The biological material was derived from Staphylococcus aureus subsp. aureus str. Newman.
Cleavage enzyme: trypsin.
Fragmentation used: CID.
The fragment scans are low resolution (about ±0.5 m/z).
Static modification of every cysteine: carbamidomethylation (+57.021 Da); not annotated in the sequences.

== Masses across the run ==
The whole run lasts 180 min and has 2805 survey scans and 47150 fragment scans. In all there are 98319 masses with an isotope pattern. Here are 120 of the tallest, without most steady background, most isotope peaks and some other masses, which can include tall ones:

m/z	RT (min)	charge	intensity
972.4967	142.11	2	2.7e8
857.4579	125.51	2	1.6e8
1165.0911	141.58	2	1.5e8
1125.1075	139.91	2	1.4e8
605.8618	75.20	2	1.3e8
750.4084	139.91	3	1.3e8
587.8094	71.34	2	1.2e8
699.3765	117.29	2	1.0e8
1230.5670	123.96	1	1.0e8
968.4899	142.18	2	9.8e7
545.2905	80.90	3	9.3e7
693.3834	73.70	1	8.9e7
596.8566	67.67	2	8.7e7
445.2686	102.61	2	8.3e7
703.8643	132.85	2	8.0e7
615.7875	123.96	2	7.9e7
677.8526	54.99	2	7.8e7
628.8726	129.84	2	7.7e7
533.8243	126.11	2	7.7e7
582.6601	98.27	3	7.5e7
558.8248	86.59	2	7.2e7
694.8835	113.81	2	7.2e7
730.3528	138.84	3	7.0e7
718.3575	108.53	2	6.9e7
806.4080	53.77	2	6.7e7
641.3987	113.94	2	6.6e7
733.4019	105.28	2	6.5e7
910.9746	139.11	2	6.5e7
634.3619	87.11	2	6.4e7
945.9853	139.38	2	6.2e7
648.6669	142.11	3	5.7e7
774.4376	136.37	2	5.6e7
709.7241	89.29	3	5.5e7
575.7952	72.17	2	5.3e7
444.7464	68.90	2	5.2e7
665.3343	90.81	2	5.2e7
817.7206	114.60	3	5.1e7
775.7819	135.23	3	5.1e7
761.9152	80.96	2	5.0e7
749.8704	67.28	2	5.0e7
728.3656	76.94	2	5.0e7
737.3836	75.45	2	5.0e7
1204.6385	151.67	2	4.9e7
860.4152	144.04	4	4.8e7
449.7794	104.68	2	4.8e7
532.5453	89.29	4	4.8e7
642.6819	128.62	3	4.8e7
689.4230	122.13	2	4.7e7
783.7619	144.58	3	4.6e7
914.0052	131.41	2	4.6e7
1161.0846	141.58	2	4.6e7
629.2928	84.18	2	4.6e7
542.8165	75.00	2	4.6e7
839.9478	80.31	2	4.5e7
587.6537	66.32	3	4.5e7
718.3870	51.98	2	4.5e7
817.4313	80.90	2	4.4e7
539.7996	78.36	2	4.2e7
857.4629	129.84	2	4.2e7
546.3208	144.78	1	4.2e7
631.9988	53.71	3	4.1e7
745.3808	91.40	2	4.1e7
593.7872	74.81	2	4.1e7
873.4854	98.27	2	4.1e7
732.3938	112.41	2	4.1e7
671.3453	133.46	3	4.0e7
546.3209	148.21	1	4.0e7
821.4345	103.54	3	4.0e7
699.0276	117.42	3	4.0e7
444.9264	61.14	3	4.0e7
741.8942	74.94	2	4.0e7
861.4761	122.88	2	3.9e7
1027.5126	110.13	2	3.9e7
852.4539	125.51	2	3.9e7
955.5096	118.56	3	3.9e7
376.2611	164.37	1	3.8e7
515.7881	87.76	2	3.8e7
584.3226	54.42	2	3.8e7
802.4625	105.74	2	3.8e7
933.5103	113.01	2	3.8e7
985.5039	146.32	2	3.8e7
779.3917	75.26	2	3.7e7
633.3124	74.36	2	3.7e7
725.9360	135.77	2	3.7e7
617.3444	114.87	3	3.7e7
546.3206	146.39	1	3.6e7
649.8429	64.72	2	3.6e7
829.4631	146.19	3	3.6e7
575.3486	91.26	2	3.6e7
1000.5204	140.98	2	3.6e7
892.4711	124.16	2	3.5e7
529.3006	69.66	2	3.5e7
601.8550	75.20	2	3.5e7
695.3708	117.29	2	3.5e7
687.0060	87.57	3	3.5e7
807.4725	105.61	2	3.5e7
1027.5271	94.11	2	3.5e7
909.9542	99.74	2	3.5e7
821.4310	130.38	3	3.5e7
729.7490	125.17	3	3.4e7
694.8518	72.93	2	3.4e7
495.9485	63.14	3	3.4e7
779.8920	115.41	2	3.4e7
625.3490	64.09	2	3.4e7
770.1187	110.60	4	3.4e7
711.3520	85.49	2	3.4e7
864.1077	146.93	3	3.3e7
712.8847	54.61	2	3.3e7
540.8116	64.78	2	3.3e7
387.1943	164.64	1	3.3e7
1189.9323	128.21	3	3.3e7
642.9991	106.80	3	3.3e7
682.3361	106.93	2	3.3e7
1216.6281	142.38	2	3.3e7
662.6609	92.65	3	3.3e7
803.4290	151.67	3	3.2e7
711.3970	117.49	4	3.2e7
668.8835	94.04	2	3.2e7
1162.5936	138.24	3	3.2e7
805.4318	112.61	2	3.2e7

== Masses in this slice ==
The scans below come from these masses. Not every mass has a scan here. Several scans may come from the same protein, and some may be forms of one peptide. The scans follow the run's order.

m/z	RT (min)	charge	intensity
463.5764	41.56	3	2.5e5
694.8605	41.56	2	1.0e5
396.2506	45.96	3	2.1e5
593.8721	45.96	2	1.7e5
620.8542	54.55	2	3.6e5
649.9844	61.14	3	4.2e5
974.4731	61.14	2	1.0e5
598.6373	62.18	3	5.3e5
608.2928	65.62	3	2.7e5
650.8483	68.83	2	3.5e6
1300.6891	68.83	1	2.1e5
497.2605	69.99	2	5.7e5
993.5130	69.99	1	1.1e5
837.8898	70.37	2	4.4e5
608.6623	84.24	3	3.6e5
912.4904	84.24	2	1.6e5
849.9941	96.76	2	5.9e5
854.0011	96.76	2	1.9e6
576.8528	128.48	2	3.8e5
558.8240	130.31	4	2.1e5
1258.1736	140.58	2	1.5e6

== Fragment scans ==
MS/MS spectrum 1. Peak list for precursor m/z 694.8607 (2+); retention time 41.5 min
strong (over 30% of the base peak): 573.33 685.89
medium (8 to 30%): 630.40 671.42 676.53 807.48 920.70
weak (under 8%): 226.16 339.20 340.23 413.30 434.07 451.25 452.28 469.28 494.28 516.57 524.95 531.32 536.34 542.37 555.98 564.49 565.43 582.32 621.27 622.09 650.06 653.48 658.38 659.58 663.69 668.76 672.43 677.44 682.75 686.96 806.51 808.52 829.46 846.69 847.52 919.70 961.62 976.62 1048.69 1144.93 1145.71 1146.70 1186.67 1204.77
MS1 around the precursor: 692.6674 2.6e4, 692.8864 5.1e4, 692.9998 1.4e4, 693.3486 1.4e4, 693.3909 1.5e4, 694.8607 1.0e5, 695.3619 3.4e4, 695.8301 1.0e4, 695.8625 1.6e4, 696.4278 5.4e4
Fragment matches: 413.30 (y3) | 542.37 (y4) | 671.42 (y5) | 807.48 (y6) | 920.70 (y7) | 1145.71 (y9) | 573.33 (y9 2+) | 630.40 (y10 2+) | 582.32 (b5) | 847.52 (b7) | 1204.77 (b10) | 226.16 (b2-H2O) | 451.25 (b4-H2O) | 1186.67 (b10-H2O) | 685.89 (parent-H2O 2+) | 672.43 (y5 isotope) | 808.52 (y6 isotope) | 1146.70 (y9 isotope)
Match: ENPQIK[Label:13C(6)15N(2)]EEIDR[Label:13C(6)15N(4)]
Probability correct: 0.99
Protein: Protein RecA (recA, A6QGI4)

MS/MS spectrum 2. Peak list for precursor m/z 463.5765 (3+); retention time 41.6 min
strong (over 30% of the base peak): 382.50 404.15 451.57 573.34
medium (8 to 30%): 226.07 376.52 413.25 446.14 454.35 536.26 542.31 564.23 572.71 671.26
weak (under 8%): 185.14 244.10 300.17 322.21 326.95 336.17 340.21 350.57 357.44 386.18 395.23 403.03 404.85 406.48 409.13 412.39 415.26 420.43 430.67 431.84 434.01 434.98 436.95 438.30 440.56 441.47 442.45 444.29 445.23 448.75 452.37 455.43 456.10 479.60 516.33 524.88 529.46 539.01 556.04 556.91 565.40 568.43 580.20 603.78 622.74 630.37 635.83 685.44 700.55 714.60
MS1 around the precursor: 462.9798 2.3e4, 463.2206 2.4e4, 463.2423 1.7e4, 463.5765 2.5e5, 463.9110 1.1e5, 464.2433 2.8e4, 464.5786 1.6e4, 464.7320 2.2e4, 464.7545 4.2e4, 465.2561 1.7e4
Same neutral mass as scan 1, at another charge and at about the same time. Shared peaks include scan 1's y3, y4, y5 and y9 2+.
Fragment matches: 185.14 (y1) | 300.17 (y2) | 413.25 (y3) | 542.31 (y4) | 671.26 (y5) | 404.15 (y6 2+) | 573.34 (y9 2+) | 382.50 (y9 3+) | 244.10 (b2) | 226.07 (b2-H2O) | 536.26 (b9-H2O 2+) | 564.23 (b5-H2O or y9-H2O 2+)
Match: ENPQIK[Label:13C(6)15N(2)]EEIDR[Label:13C(6)15N(4)]
Probability correct: 0.99
Protein: Protein RecA (recA, A6QGI4)

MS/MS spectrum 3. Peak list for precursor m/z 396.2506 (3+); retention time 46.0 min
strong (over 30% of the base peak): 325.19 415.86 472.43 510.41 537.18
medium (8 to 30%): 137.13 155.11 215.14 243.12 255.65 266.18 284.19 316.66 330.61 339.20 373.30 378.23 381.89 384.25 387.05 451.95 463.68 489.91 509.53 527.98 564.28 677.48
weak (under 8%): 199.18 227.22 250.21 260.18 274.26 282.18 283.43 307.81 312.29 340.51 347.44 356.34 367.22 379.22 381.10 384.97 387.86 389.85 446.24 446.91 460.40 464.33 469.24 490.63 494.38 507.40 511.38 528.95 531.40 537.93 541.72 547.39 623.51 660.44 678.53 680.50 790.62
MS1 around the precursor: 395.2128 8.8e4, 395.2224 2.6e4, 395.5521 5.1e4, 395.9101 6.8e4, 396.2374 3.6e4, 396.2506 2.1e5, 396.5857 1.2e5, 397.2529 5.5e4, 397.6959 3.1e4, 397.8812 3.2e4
Fragment matches: 155.11 (y1) | 284.19 (y2) | 510.41 (y4) | 255.65 (y4 2+) | 623.51 (y5) | 312.29 (y5 2+) | 680.50 (y6) | 469.24 (y8 2+) | 537.18 (y9 2+) | 250.21 (b2) | 507.40 (b4) | 564.28 (b5) | 677.48 (b6) | 339.20 (b6 2+) | 137.13 (y1-H2O) | 266.18 (y2-H2O) | 387.05 (b7-H2O 2+) | 511.38 (y4 isotope) | 678.53 (b6 isotope)
Match: LK[Label:13C(6)15N(2)]EQGLIIEK[Label:13C(6)15N(2)]
Probability correct: 0.99
Protein: Uncharacterized protein (NWMN_2527, A0A0H3KAN0)

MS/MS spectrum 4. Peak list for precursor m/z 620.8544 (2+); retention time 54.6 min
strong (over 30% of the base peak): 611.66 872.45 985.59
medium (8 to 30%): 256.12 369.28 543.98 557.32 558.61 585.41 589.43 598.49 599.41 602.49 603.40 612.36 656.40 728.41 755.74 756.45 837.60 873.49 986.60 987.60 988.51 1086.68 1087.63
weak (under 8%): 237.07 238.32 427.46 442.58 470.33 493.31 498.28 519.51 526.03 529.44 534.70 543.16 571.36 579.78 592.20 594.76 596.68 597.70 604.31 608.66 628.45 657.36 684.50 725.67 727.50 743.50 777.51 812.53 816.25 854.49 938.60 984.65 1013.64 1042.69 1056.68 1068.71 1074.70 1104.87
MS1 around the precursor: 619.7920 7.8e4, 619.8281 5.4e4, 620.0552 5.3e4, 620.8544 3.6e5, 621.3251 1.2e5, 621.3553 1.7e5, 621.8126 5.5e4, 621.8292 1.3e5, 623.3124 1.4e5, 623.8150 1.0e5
Fragment matches: 256.12 (y2) | 369.28 (y3) | 498.28 (y4) | 585.41 (y5) | 684.50 (y6) | 1074.70 (y9) | 557.32 (b4) | 656.40 (b5) | 743.50 (b6) | 872.45 (b7) | 985.59 (b8) | 1086.68 (b9) | 543.98 (b9 2+) | 1056.68 (y9-H2O) | 854.49 (b7-H2O) | 1068.71 (b9-H2O) | 628.45 (a5) | 611.66 (parent-H2O 2+) | 657.36 (b5 isotope) | 873.49 (b7 isotope) | 986.60 (b8 isotope) | 1087.63 (b9 isotope)
Match: R[Label:13C(6)15N(4)]NYLVSELTK[Label:13C(6)15N(2)]
Probability correct: 0.99
Protein: Aminotransferase (NWMN_0919, A0A0H3K7A7)

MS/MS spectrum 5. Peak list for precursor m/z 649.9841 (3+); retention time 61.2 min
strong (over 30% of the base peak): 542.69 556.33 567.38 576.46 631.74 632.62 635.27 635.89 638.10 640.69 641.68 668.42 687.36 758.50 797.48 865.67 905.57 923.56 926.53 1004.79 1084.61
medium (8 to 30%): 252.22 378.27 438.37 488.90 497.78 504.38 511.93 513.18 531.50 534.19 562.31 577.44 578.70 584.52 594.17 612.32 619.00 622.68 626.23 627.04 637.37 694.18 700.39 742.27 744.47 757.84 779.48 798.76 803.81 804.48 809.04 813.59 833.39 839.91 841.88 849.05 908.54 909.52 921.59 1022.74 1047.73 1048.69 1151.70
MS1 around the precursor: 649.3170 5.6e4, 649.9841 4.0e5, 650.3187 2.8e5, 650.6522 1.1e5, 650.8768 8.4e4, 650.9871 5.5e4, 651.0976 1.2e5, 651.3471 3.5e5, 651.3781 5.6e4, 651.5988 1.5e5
Fragment matches: 252.22 (y2) | 438.37 (y4) | 567.38 (y5) | 668.42 (y6) | 797.48 (y7) | 926.53 (y8) | 700.39 (y13 2+) | 841.88 (y16 2+) | 923.56 (b9) | 1022.74 (b10) | 511.93 (b10 2+) | 1151.70 (b11) | 576.46 (b11 2+) | 640.69 (b12 2+) | 813.59 (b15 2+) | 849.05 (b16 2+) | 779.48 (y7-H2O) | 908.54 (y8-H2O) | 531.50 (b5-H2O) | 804.48 (b15-H2O 2+)
Match: EK[Label:13C(6)15N(2)]LGISDGDVEETEDAPK[Label:13C(6)15N(2)]
Probability correct: 0.99
Protein: Protein RecA (recA, A6QGI4)

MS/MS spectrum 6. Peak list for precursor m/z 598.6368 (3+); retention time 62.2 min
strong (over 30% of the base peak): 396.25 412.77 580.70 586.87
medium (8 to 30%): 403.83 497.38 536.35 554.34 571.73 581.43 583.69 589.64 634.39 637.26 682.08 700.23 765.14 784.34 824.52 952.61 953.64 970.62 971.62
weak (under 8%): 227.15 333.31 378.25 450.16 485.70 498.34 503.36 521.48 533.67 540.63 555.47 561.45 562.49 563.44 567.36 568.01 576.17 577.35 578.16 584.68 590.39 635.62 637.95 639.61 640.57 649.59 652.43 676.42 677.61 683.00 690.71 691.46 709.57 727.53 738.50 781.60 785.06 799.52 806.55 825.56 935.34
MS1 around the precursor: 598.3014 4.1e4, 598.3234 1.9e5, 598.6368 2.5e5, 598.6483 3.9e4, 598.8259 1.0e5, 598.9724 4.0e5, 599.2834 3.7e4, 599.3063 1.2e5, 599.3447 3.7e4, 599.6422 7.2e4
Fragment matches: 396.25 (y4) | 497.38 (y5) | 727.53 (y7) | 824.52 (y8) | 412.77 (y8 2+) | 571.73 (y11 2+) | 637.26 (y12 2+) | 765.14 (y15 2+) | 521.48 (b5) | 652.43 (b6) | 799.52 (b7) | 970.62 (b9) | 649.59 (b12 2+) | 700.23 (b13 2+) | 581.43 (y6-NH3) | 403.83 (y8-H2O 2+) | 503.36 (b5-H2O) | 634.39 (b6-H2O) | 781.60 (b7-H2O) | 952.61 (b9-H2O) | 825.56 (y8 isotope) | 953.64 (b9-H2O isotope) | 971.62 (b9 isotope)
Match: EK[Label:13C(6)15N(2)]VGVMFGNPETTPGGR[Label:13C(6)15N(4)]
Probability correct: 0.99
Protein: Protein RecA (recA, A6QGI4)

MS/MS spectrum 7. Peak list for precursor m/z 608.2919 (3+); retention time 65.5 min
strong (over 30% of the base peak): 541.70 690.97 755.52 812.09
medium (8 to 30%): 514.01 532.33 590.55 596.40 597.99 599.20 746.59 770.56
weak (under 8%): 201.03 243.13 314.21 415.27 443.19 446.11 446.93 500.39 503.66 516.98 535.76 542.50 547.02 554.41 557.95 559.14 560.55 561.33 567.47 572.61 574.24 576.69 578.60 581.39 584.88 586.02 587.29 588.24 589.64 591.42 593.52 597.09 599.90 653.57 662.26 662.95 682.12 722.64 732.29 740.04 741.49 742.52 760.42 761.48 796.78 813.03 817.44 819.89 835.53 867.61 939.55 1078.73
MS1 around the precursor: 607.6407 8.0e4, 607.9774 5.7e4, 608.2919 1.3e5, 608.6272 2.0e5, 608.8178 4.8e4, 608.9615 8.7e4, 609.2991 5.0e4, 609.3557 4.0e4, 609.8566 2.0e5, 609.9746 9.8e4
Fragment matches: 554.41 (y5) | 532.33 (y10 2+) | 597.99 (y11 2+) | 662.26 (y12 2+) | 690.97 (y13 2+) | 755.52 (y14 2+) | 812.09 (y15 2+) | 541.70 (y15 3+) | 201.03 (b2) | 314.21 (b3) | 443.19 (b4) | 760.42 (b7) | 819.89 (b16 2+) | 746.59 (y14-H2O 2+) | 761.48 (b7 isotope)
Match: AEIEGEMGDTHVGLQAR[Label:13C(6)15N(4)]
Probability correct: 0.99
Protein: Protein RecA (recA, A6QGI4)

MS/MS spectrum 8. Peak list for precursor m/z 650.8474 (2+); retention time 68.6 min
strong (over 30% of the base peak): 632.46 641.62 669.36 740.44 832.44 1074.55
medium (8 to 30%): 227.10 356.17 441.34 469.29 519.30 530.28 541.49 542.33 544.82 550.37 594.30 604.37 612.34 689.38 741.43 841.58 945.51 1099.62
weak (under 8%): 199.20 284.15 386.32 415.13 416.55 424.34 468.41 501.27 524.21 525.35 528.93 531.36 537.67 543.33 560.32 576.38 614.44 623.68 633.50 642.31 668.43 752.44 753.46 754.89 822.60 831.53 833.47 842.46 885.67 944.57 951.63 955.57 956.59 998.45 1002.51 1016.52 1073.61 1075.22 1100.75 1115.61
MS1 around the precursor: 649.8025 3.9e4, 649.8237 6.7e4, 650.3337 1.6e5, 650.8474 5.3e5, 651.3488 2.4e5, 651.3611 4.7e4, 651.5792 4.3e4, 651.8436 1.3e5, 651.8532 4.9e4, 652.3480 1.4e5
Fragment matches: 386.32 (y4) | 612.34 (y6) | 669.36 (y7) | 832.44 (y8) | 945.51 (y9) | 1074.55 (y10) | 227.10 (b2) | 356.17 (b3) | 469.29 (b4) | 632.46 (b5) | 689.38 (b6) | 1002.51 (b9) | 614.44 (b5-H2O) | 199.20 (a2) | 441.34 (a4) | 604.37 (a5) | 594.30 (y6-H2O or y11 2+) | 641.62 (parent-H2O 2+) | 633.50 (b5 isotope) | 833.47 (y8 isotope)
Match: IIEIYGPESSGK[Label:13C(6)15N(2)]
Probability correct: 0.99
Protein: Protein RecA (recA, A6QGI4)

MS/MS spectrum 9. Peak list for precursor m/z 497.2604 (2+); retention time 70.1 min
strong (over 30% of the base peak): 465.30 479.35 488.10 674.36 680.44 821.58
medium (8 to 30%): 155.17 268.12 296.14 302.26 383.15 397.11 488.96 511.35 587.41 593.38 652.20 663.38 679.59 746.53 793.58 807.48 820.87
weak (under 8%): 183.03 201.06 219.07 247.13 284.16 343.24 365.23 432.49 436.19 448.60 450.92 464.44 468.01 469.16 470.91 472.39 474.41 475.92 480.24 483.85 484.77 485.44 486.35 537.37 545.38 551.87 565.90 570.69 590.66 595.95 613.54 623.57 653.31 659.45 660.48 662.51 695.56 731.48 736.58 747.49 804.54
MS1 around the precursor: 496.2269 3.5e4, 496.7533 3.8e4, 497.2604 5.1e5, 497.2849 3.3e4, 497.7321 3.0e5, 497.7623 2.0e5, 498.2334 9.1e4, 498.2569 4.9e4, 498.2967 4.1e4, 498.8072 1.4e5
Fragment matches: 155.17 (y1) | 302.26 (y2) | 465.30 (y3) | 593.38 (y4) | 680.44 (y5) | 793.58 (y6) | 201.06 (b2) | 663.38 (y5-NH3) | 183.03 (b2-H2O) | 296.14 (b3-H2O) | 383.15 (b4-H2O) | 511.35 (b5-H2O) | 674.36 (b6-H2O) | 488.10 (parent-H2O 2+)
Match: EAISQYFK[Label:13C(6)15N(2)]
Probability correct: 0.99
Protein: Aminotransferase (NWMN_0919, A0A0H3K7A7)

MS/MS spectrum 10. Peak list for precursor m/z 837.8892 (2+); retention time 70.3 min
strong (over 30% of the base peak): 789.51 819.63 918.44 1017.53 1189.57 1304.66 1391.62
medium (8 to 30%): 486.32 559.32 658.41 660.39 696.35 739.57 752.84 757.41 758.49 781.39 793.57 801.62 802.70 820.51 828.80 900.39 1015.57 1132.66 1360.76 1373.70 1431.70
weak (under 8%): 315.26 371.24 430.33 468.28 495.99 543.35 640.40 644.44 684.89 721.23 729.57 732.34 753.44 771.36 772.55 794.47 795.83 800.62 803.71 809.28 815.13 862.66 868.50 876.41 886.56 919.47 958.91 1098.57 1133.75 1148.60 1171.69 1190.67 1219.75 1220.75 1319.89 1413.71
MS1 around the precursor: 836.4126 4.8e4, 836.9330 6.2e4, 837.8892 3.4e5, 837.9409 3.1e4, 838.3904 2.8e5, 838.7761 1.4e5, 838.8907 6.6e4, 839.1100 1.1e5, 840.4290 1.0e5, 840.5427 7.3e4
Fragment matches: 315.26 (y3) | 430.33 (y4) | 559.32 (y5) | 660.39 (y6) | 789.51 (y7) | 918.44 (y8) | 1017.53 (y9) | 1132.66 (y10) | 1189.57 (y11) | 1304.66 (y12) | 1391.62 (y13) | 696.35 (y13 2+) | 752.84 (y14 2+) | 781.39 (y15 2+) | 371.24 (b4) | 486.32 (b5) | 543.35 (b6) | 658.41 (b7) | 757.41 (b8) | 886.56 (b9) | 1015.57 (b10) | 1360.76 (b13) | 1431.70 (b14) | 771.36 (y7-H2O) | 900.39 (y8-H2O) | 1171.69 (y11-H2O) | 1373.70 (y13-H2O) | 468.28 (b5-H2O) | 640.40 (b7-H2O) | 739.57 (b8-H2O) | 868.50 (b9-H2O) | 1098.57 (b11-H2O) | 1413.71 (b14-H2O) | 828.80 (parent-H2O 2+) | 919.47 (y8 isotope) | 1133.75 (y10 isotope) | 1190.67 (y11 isotope)
Match: LGISDGDVEETEDAPK
Probability correct: 0.99
Protein: Protein RecA (recA, A6QGI4)

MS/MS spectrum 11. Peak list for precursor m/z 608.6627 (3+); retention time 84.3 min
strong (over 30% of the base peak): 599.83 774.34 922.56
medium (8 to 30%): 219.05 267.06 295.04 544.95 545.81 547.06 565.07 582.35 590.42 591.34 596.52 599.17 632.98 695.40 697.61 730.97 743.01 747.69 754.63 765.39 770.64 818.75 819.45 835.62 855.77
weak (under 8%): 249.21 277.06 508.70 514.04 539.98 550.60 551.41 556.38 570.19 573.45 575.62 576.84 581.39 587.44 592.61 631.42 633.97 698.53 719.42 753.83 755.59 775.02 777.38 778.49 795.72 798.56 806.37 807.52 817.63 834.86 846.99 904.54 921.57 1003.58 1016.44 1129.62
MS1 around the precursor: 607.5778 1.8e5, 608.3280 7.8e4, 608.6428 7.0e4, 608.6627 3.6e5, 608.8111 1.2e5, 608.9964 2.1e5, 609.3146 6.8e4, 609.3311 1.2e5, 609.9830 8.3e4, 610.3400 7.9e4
Fragment matches: 582.35 (y5) | 695.40 (y6) | 730.97 (y13 2+) | 774.34 (y14 2+) | 855.77 (y15 2+) | 277.06 (b2) | 1016.44 (b9) | 508.70 (b9 2+) | 1129.62 (b10) | 835.62 (b15 2+) | 765.39 (y14-H2O 2+) | 249.21 (a2)
Match: LYSTDK[Label:13C(6)15N(2)]GDQLIAELNK[Label:13C(6)15N(2)]
Probability correct: 0.99
Protein: Uncharacterized protein (NWMN_2527, A0A0H3KAN0)

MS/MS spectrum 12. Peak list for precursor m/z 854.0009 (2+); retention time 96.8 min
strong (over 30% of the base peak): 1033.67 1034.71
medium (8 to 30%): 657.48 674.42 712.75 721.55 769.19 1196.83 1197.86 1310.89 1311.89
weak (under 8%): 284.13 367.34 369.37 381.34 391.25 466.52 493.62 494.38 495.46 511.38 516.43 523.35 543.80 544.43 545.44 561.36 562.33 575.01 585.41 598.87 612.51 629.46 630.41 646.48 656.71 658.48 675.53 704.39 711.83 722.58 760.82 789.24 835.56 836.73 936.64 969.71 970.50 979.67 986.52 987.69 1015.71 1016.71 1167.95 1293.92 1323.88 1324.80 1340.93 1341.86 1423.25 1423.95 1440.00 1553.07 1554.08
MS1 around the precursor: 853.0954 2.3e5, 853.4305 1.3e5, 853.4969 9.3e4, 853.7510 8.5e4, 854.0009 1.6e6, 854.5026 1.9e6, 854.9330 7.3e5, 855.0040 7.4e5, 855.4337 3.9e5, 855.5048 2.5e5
Fragment matches: 367.34 (y3) | 523.35 (y5) | 721.55 (y7) | 835.56 (y8) | 936.64 (y9) | 1033.67 (y10) | 1196.83 (y11) | 598.87 (y11 2+) | 1310.89 (y12) | 1423.95 (y13) | 712.75 (y13 2+) | 769.19 (y14 2+) | 511.38 (b5) | 674.42 (b6) | 986.52 (b9) | 1340.93 (b13) | 1440.00 (b14) | 1553.07 (b15) | 1015.71 (y10-H2O) | 494.38 (b5-NH3) | 657.48 (b6-NH3) | 969.71 (b9-NH3) | 1323.88 (b13-NH3) | 369.37 (a4) | 646.48 (a6) | 495.46 (b5-NH3 isotope) | 658.48 (b6-NH3 isotope) | 675.53 (b6 isotope) | 722.58 (y7 isotope) | 987.69 (b9 isotope) | 1034.71 (y10 isotope) | 1197.86 (y11 isotope) | 1311.89 (y12 isotope) | 1341.86 (b13 isotope) | 1554.08 (b15 isotope)
Match: AVLLNYPTNPTGVVLK[Label:13C(6)15N(2)]
Probability correct: 0.99
Protein: Aminotransferase (NWMN_0919, A0A0H3K7A7)

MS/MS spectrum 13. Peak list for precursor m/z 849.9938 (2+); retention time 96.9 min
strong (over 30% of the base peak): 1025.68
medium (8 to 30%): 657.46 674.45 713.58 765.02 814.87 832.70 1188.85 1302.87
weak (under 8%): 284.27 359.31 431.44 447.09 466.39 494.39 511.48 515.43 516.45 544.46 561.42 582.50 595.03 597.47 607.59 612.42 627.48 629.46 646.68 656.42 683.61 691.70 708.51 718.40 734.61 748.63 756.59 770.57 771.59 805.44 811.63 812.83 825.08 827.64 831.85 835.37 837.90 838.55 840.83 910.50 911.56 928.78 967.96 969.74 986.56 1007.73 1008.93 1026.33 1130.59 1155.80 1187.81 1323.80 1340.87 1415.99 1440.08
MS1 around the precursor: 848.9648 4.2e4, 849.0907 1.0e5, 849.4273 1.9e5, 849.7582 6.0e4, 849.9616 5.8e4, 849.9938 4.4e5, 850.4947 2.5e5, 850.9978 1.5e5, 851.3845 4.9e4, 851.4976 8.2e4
Relative to scan 12, the neutral mass is about 8.01 Da lighter. Recurring here: scan 12's b5, b6, b9, b13 and b14. Shifted by that mass: that scan's y3 to 359.31, y7 to 713.58, y8 to 827.64, y9 to 928.78, y10 to 1025.68.
Fragment matches: 359.31 (y3) | 713.58 (y7) | 827.64 (y8) | 928.78 (y9) | 1025.68 (y10) | 1188.85 (y11) | 595.03 (y11 2+) | 1302.87 (y12) | 1415.99 (y13) | 708.51 (y13 2+) | 765.02 (y14 2+) | 814.87 (y15 2+) | 284.27 (b3) | 511.48 (b5) | 674.45 (b6) | 986.56 (b9) | 1340.87 (b13) | 1440.08 (b14) | 911.56 (y9-NH3) | 1007.73 (y10-H2O) | 494.39 (b5-NH3) | 657.46 (b6-NH3) | 969.74 (b9-NH3) | 1323.80 (b13-NH3) | 646.68 (a6)
Match: AVLLNYPTNPTGVVLK
Probability correct: 0.99
Protein: Aminotransferase (NWMN_0919, A0A0H3K7A7)

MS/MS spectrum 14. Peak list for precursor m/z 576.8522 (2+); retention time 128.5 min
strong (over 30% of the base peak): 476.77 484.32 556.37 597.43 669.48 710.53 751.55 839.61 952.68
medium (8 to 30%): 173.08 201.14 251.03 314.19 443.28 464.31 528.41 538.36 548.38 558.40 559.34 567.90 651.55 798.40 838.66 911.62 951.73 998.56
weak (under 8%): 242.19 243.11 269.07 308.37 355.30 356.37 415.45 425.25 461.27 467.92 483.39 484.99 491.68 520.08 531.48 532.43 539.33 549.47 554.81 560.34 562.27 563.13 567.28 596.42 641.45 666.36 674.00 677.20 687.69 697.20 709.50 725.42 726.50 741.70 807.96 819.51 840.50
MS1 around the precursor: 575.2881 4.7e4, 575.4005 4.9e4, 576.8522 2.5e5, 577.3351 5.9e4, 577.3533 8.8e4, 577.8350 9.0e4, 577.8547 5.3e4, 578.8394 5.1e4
Fragment matches: 242.19 (y2) | 355.30 (y3) | 484.32 (y4) | 597.43 (y5) | 710.53 (y6) | 839.61 (y7) | 952.68 (y8) | 476.77 (y8 2+) | 201.14 (b2) | 314.19 (b3) | 443.28 (b4) | 556.37 (b5) | 669.48 (b6) | 798.40 (b7) | 911.62 (b8) | 998.56 (b9) | 425.25 (b4-H2O) | 538.36 (b5-H2O) | 651.55 (b6-H2O) | 173.08 (a2) | 528.41 (a5) | 641.45 (a6) | 567.90 (parent-H2O 2+) | 539.33 (b5-H2O isotope) | 840.50 (y7 isotope)
Match: SLLEILEISK[Label:13C(6)15N(2)]
Probability correct: 0.99
Protein: Uncharacterized protein (NWMN_2527, A0A0H3KAN0)

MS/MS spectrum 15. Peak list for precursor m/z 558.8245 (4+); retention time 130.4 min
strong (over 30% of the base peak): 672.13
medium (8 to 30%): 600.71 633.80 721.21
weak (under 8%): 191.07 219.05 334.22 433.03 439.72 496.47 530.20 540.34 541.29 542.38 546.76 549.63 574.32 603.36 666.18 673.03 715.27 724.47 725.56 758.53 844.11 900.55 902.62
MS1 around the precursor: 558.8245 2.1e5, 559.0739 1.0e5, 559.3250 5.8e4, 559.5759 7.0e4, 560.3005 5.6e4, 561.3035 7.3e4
Fragment matches: 546.76 (y9 2+) | 600.71 (y15 3+) | 633.80 (y16 3+) | 672.13 (y17 3+) | 721.21 (y18 3+) | 666.18 (y17-H2O 3+)
Match: AFDVLTK[Label:13C(6)15N(2)]DELTILQQAFK[Label:13C(6)15N(2)]K[Label:13C(6)15N(2)]
Probability correct: 0.99
Protein: MarR family regulatory protein (NWMN_2418, A0A0H3KAK7)

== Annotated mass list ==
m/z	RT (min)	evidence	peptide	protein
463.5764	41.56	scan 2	ENPQIK[Label:13C(6)15N(2)]EEIDR[Label:13C(6)15N(4)]	recA
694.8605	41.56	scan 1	ENPQIK[Label:13C(6)15N(2)]EEIDR[Label:13C(6)15N(4)]	recA
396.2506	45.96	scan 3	LK[Label:13C(6)15N(2)]EQGLIIEK[Label:13C(6)15N(2)]	Uncharacterized protein (A0A0H3KAN0)
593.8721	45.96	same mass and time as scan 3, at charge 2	LK[Label:13C(6)15N(2)]EQGLIIEK[Label:13C(6)15N(2)]	Uncharacterized protein (A0A0H3KAN0)
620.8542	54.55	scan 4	R[Label:13C(6)15N(4)]NYLVSELTK[Label:13C(6)15N(2)]	Aminotransferase (A0A0H3K7A7)
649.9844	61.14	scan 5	EK[Label:13C(6)15N(2)]LGISDGDVEETEDAPK[Label:13C(6)15N(2)]	recA
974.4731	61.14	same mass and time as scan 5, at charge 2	EK[Label:13C(6)15N(2)]LGISDGDVEETEDAPK[Label:13C(6)15N(2)]	recA
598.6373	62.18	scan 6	EK[Label:13C(6)15N(2)]VGVMFGNPETTPGGR[Label:13C(6)15N(4)]	recA
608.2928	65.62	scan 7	AEIEGEMGDTHVGLQAR[Label:13C(6)15N(4)]	recA
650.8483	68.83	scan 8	IIEIYGPESSGK[Label:13C(6)15N(2)]	recA
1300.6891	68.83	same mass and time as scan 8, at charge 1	IIEIYGPESSGK[Label:13C(6)15N(2)]	recA
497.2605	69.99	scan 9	EAISQYFK[Label:13C(6)15N(2)]	Aminotransferase (A0A0H3K7A7)
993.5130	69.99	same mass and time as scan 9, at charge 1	EAISQYFK[Label:13C(6)15N(2)]	Aminotransferase (A0A0H3K7A7)
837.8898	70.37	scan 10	LGISDGDVEETEDAPK	recA
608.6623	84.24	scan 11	LYSTDK[Label:13C(6)15N(2)]GDQLIAELNK[Label:13C(6)15N(2)]	Uncharacterized protein (A0A0H3KAN0)
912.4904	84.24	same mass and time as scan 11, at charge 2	LYSTDK[Label:13C(6)15N(2)]GDQLIAELNK[Label:13C(6)15N(2)]	Uncharacterized protein (A0A0H3KAN0)
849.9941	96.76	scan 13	AVLLNYPTNPTGVVLK	Aminotransferase (A0A0H3K7A7)
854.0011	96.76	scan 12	AVLLNYPTNPTGVVLK[Label:13C(6)15N(2)]	Aminotransferase (A0A0H3K7A7)
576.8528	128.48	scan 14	SLLEILEISK[Label:13C(6)15N(2)]	Uncharacterized protein (A0A0H3KAN0)
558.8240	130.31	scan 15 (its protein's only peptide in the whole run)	AFDVLTK[Label:13C(6)15N(2)]DELTILQQAFK[Label:13C(6)15N(2)]K[Label:13C(6)15N(2)]	MarR family regulatory protein (A0A0H3KAK7) (rests on one peptide)
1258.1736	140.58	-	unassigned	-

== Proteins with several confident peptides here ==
- Scans 1, 2, 5, 6, 7, 8 and 10: 6 peptides of Protein RecA (recA, A6QGI4). These scans cover residues 60-71, 152-168, 196-212, 310-320 and 324-341 of its 347 residues.
- Scans 3, 11 and 14: 3 peptides of Uncharacterized protein (NWMN_2527, A0A0H3KAN0). These scans cover residues 54-63, 73-82 and 93-108 of its 151 residues.
- Scans 4, 9, 12 and 13: 3 peptides of Aminotransferase (NWMN_0919, A0A0H3K7A7). These scans cover residues 72-79, 163-178 and 295-304 of its 384 residues.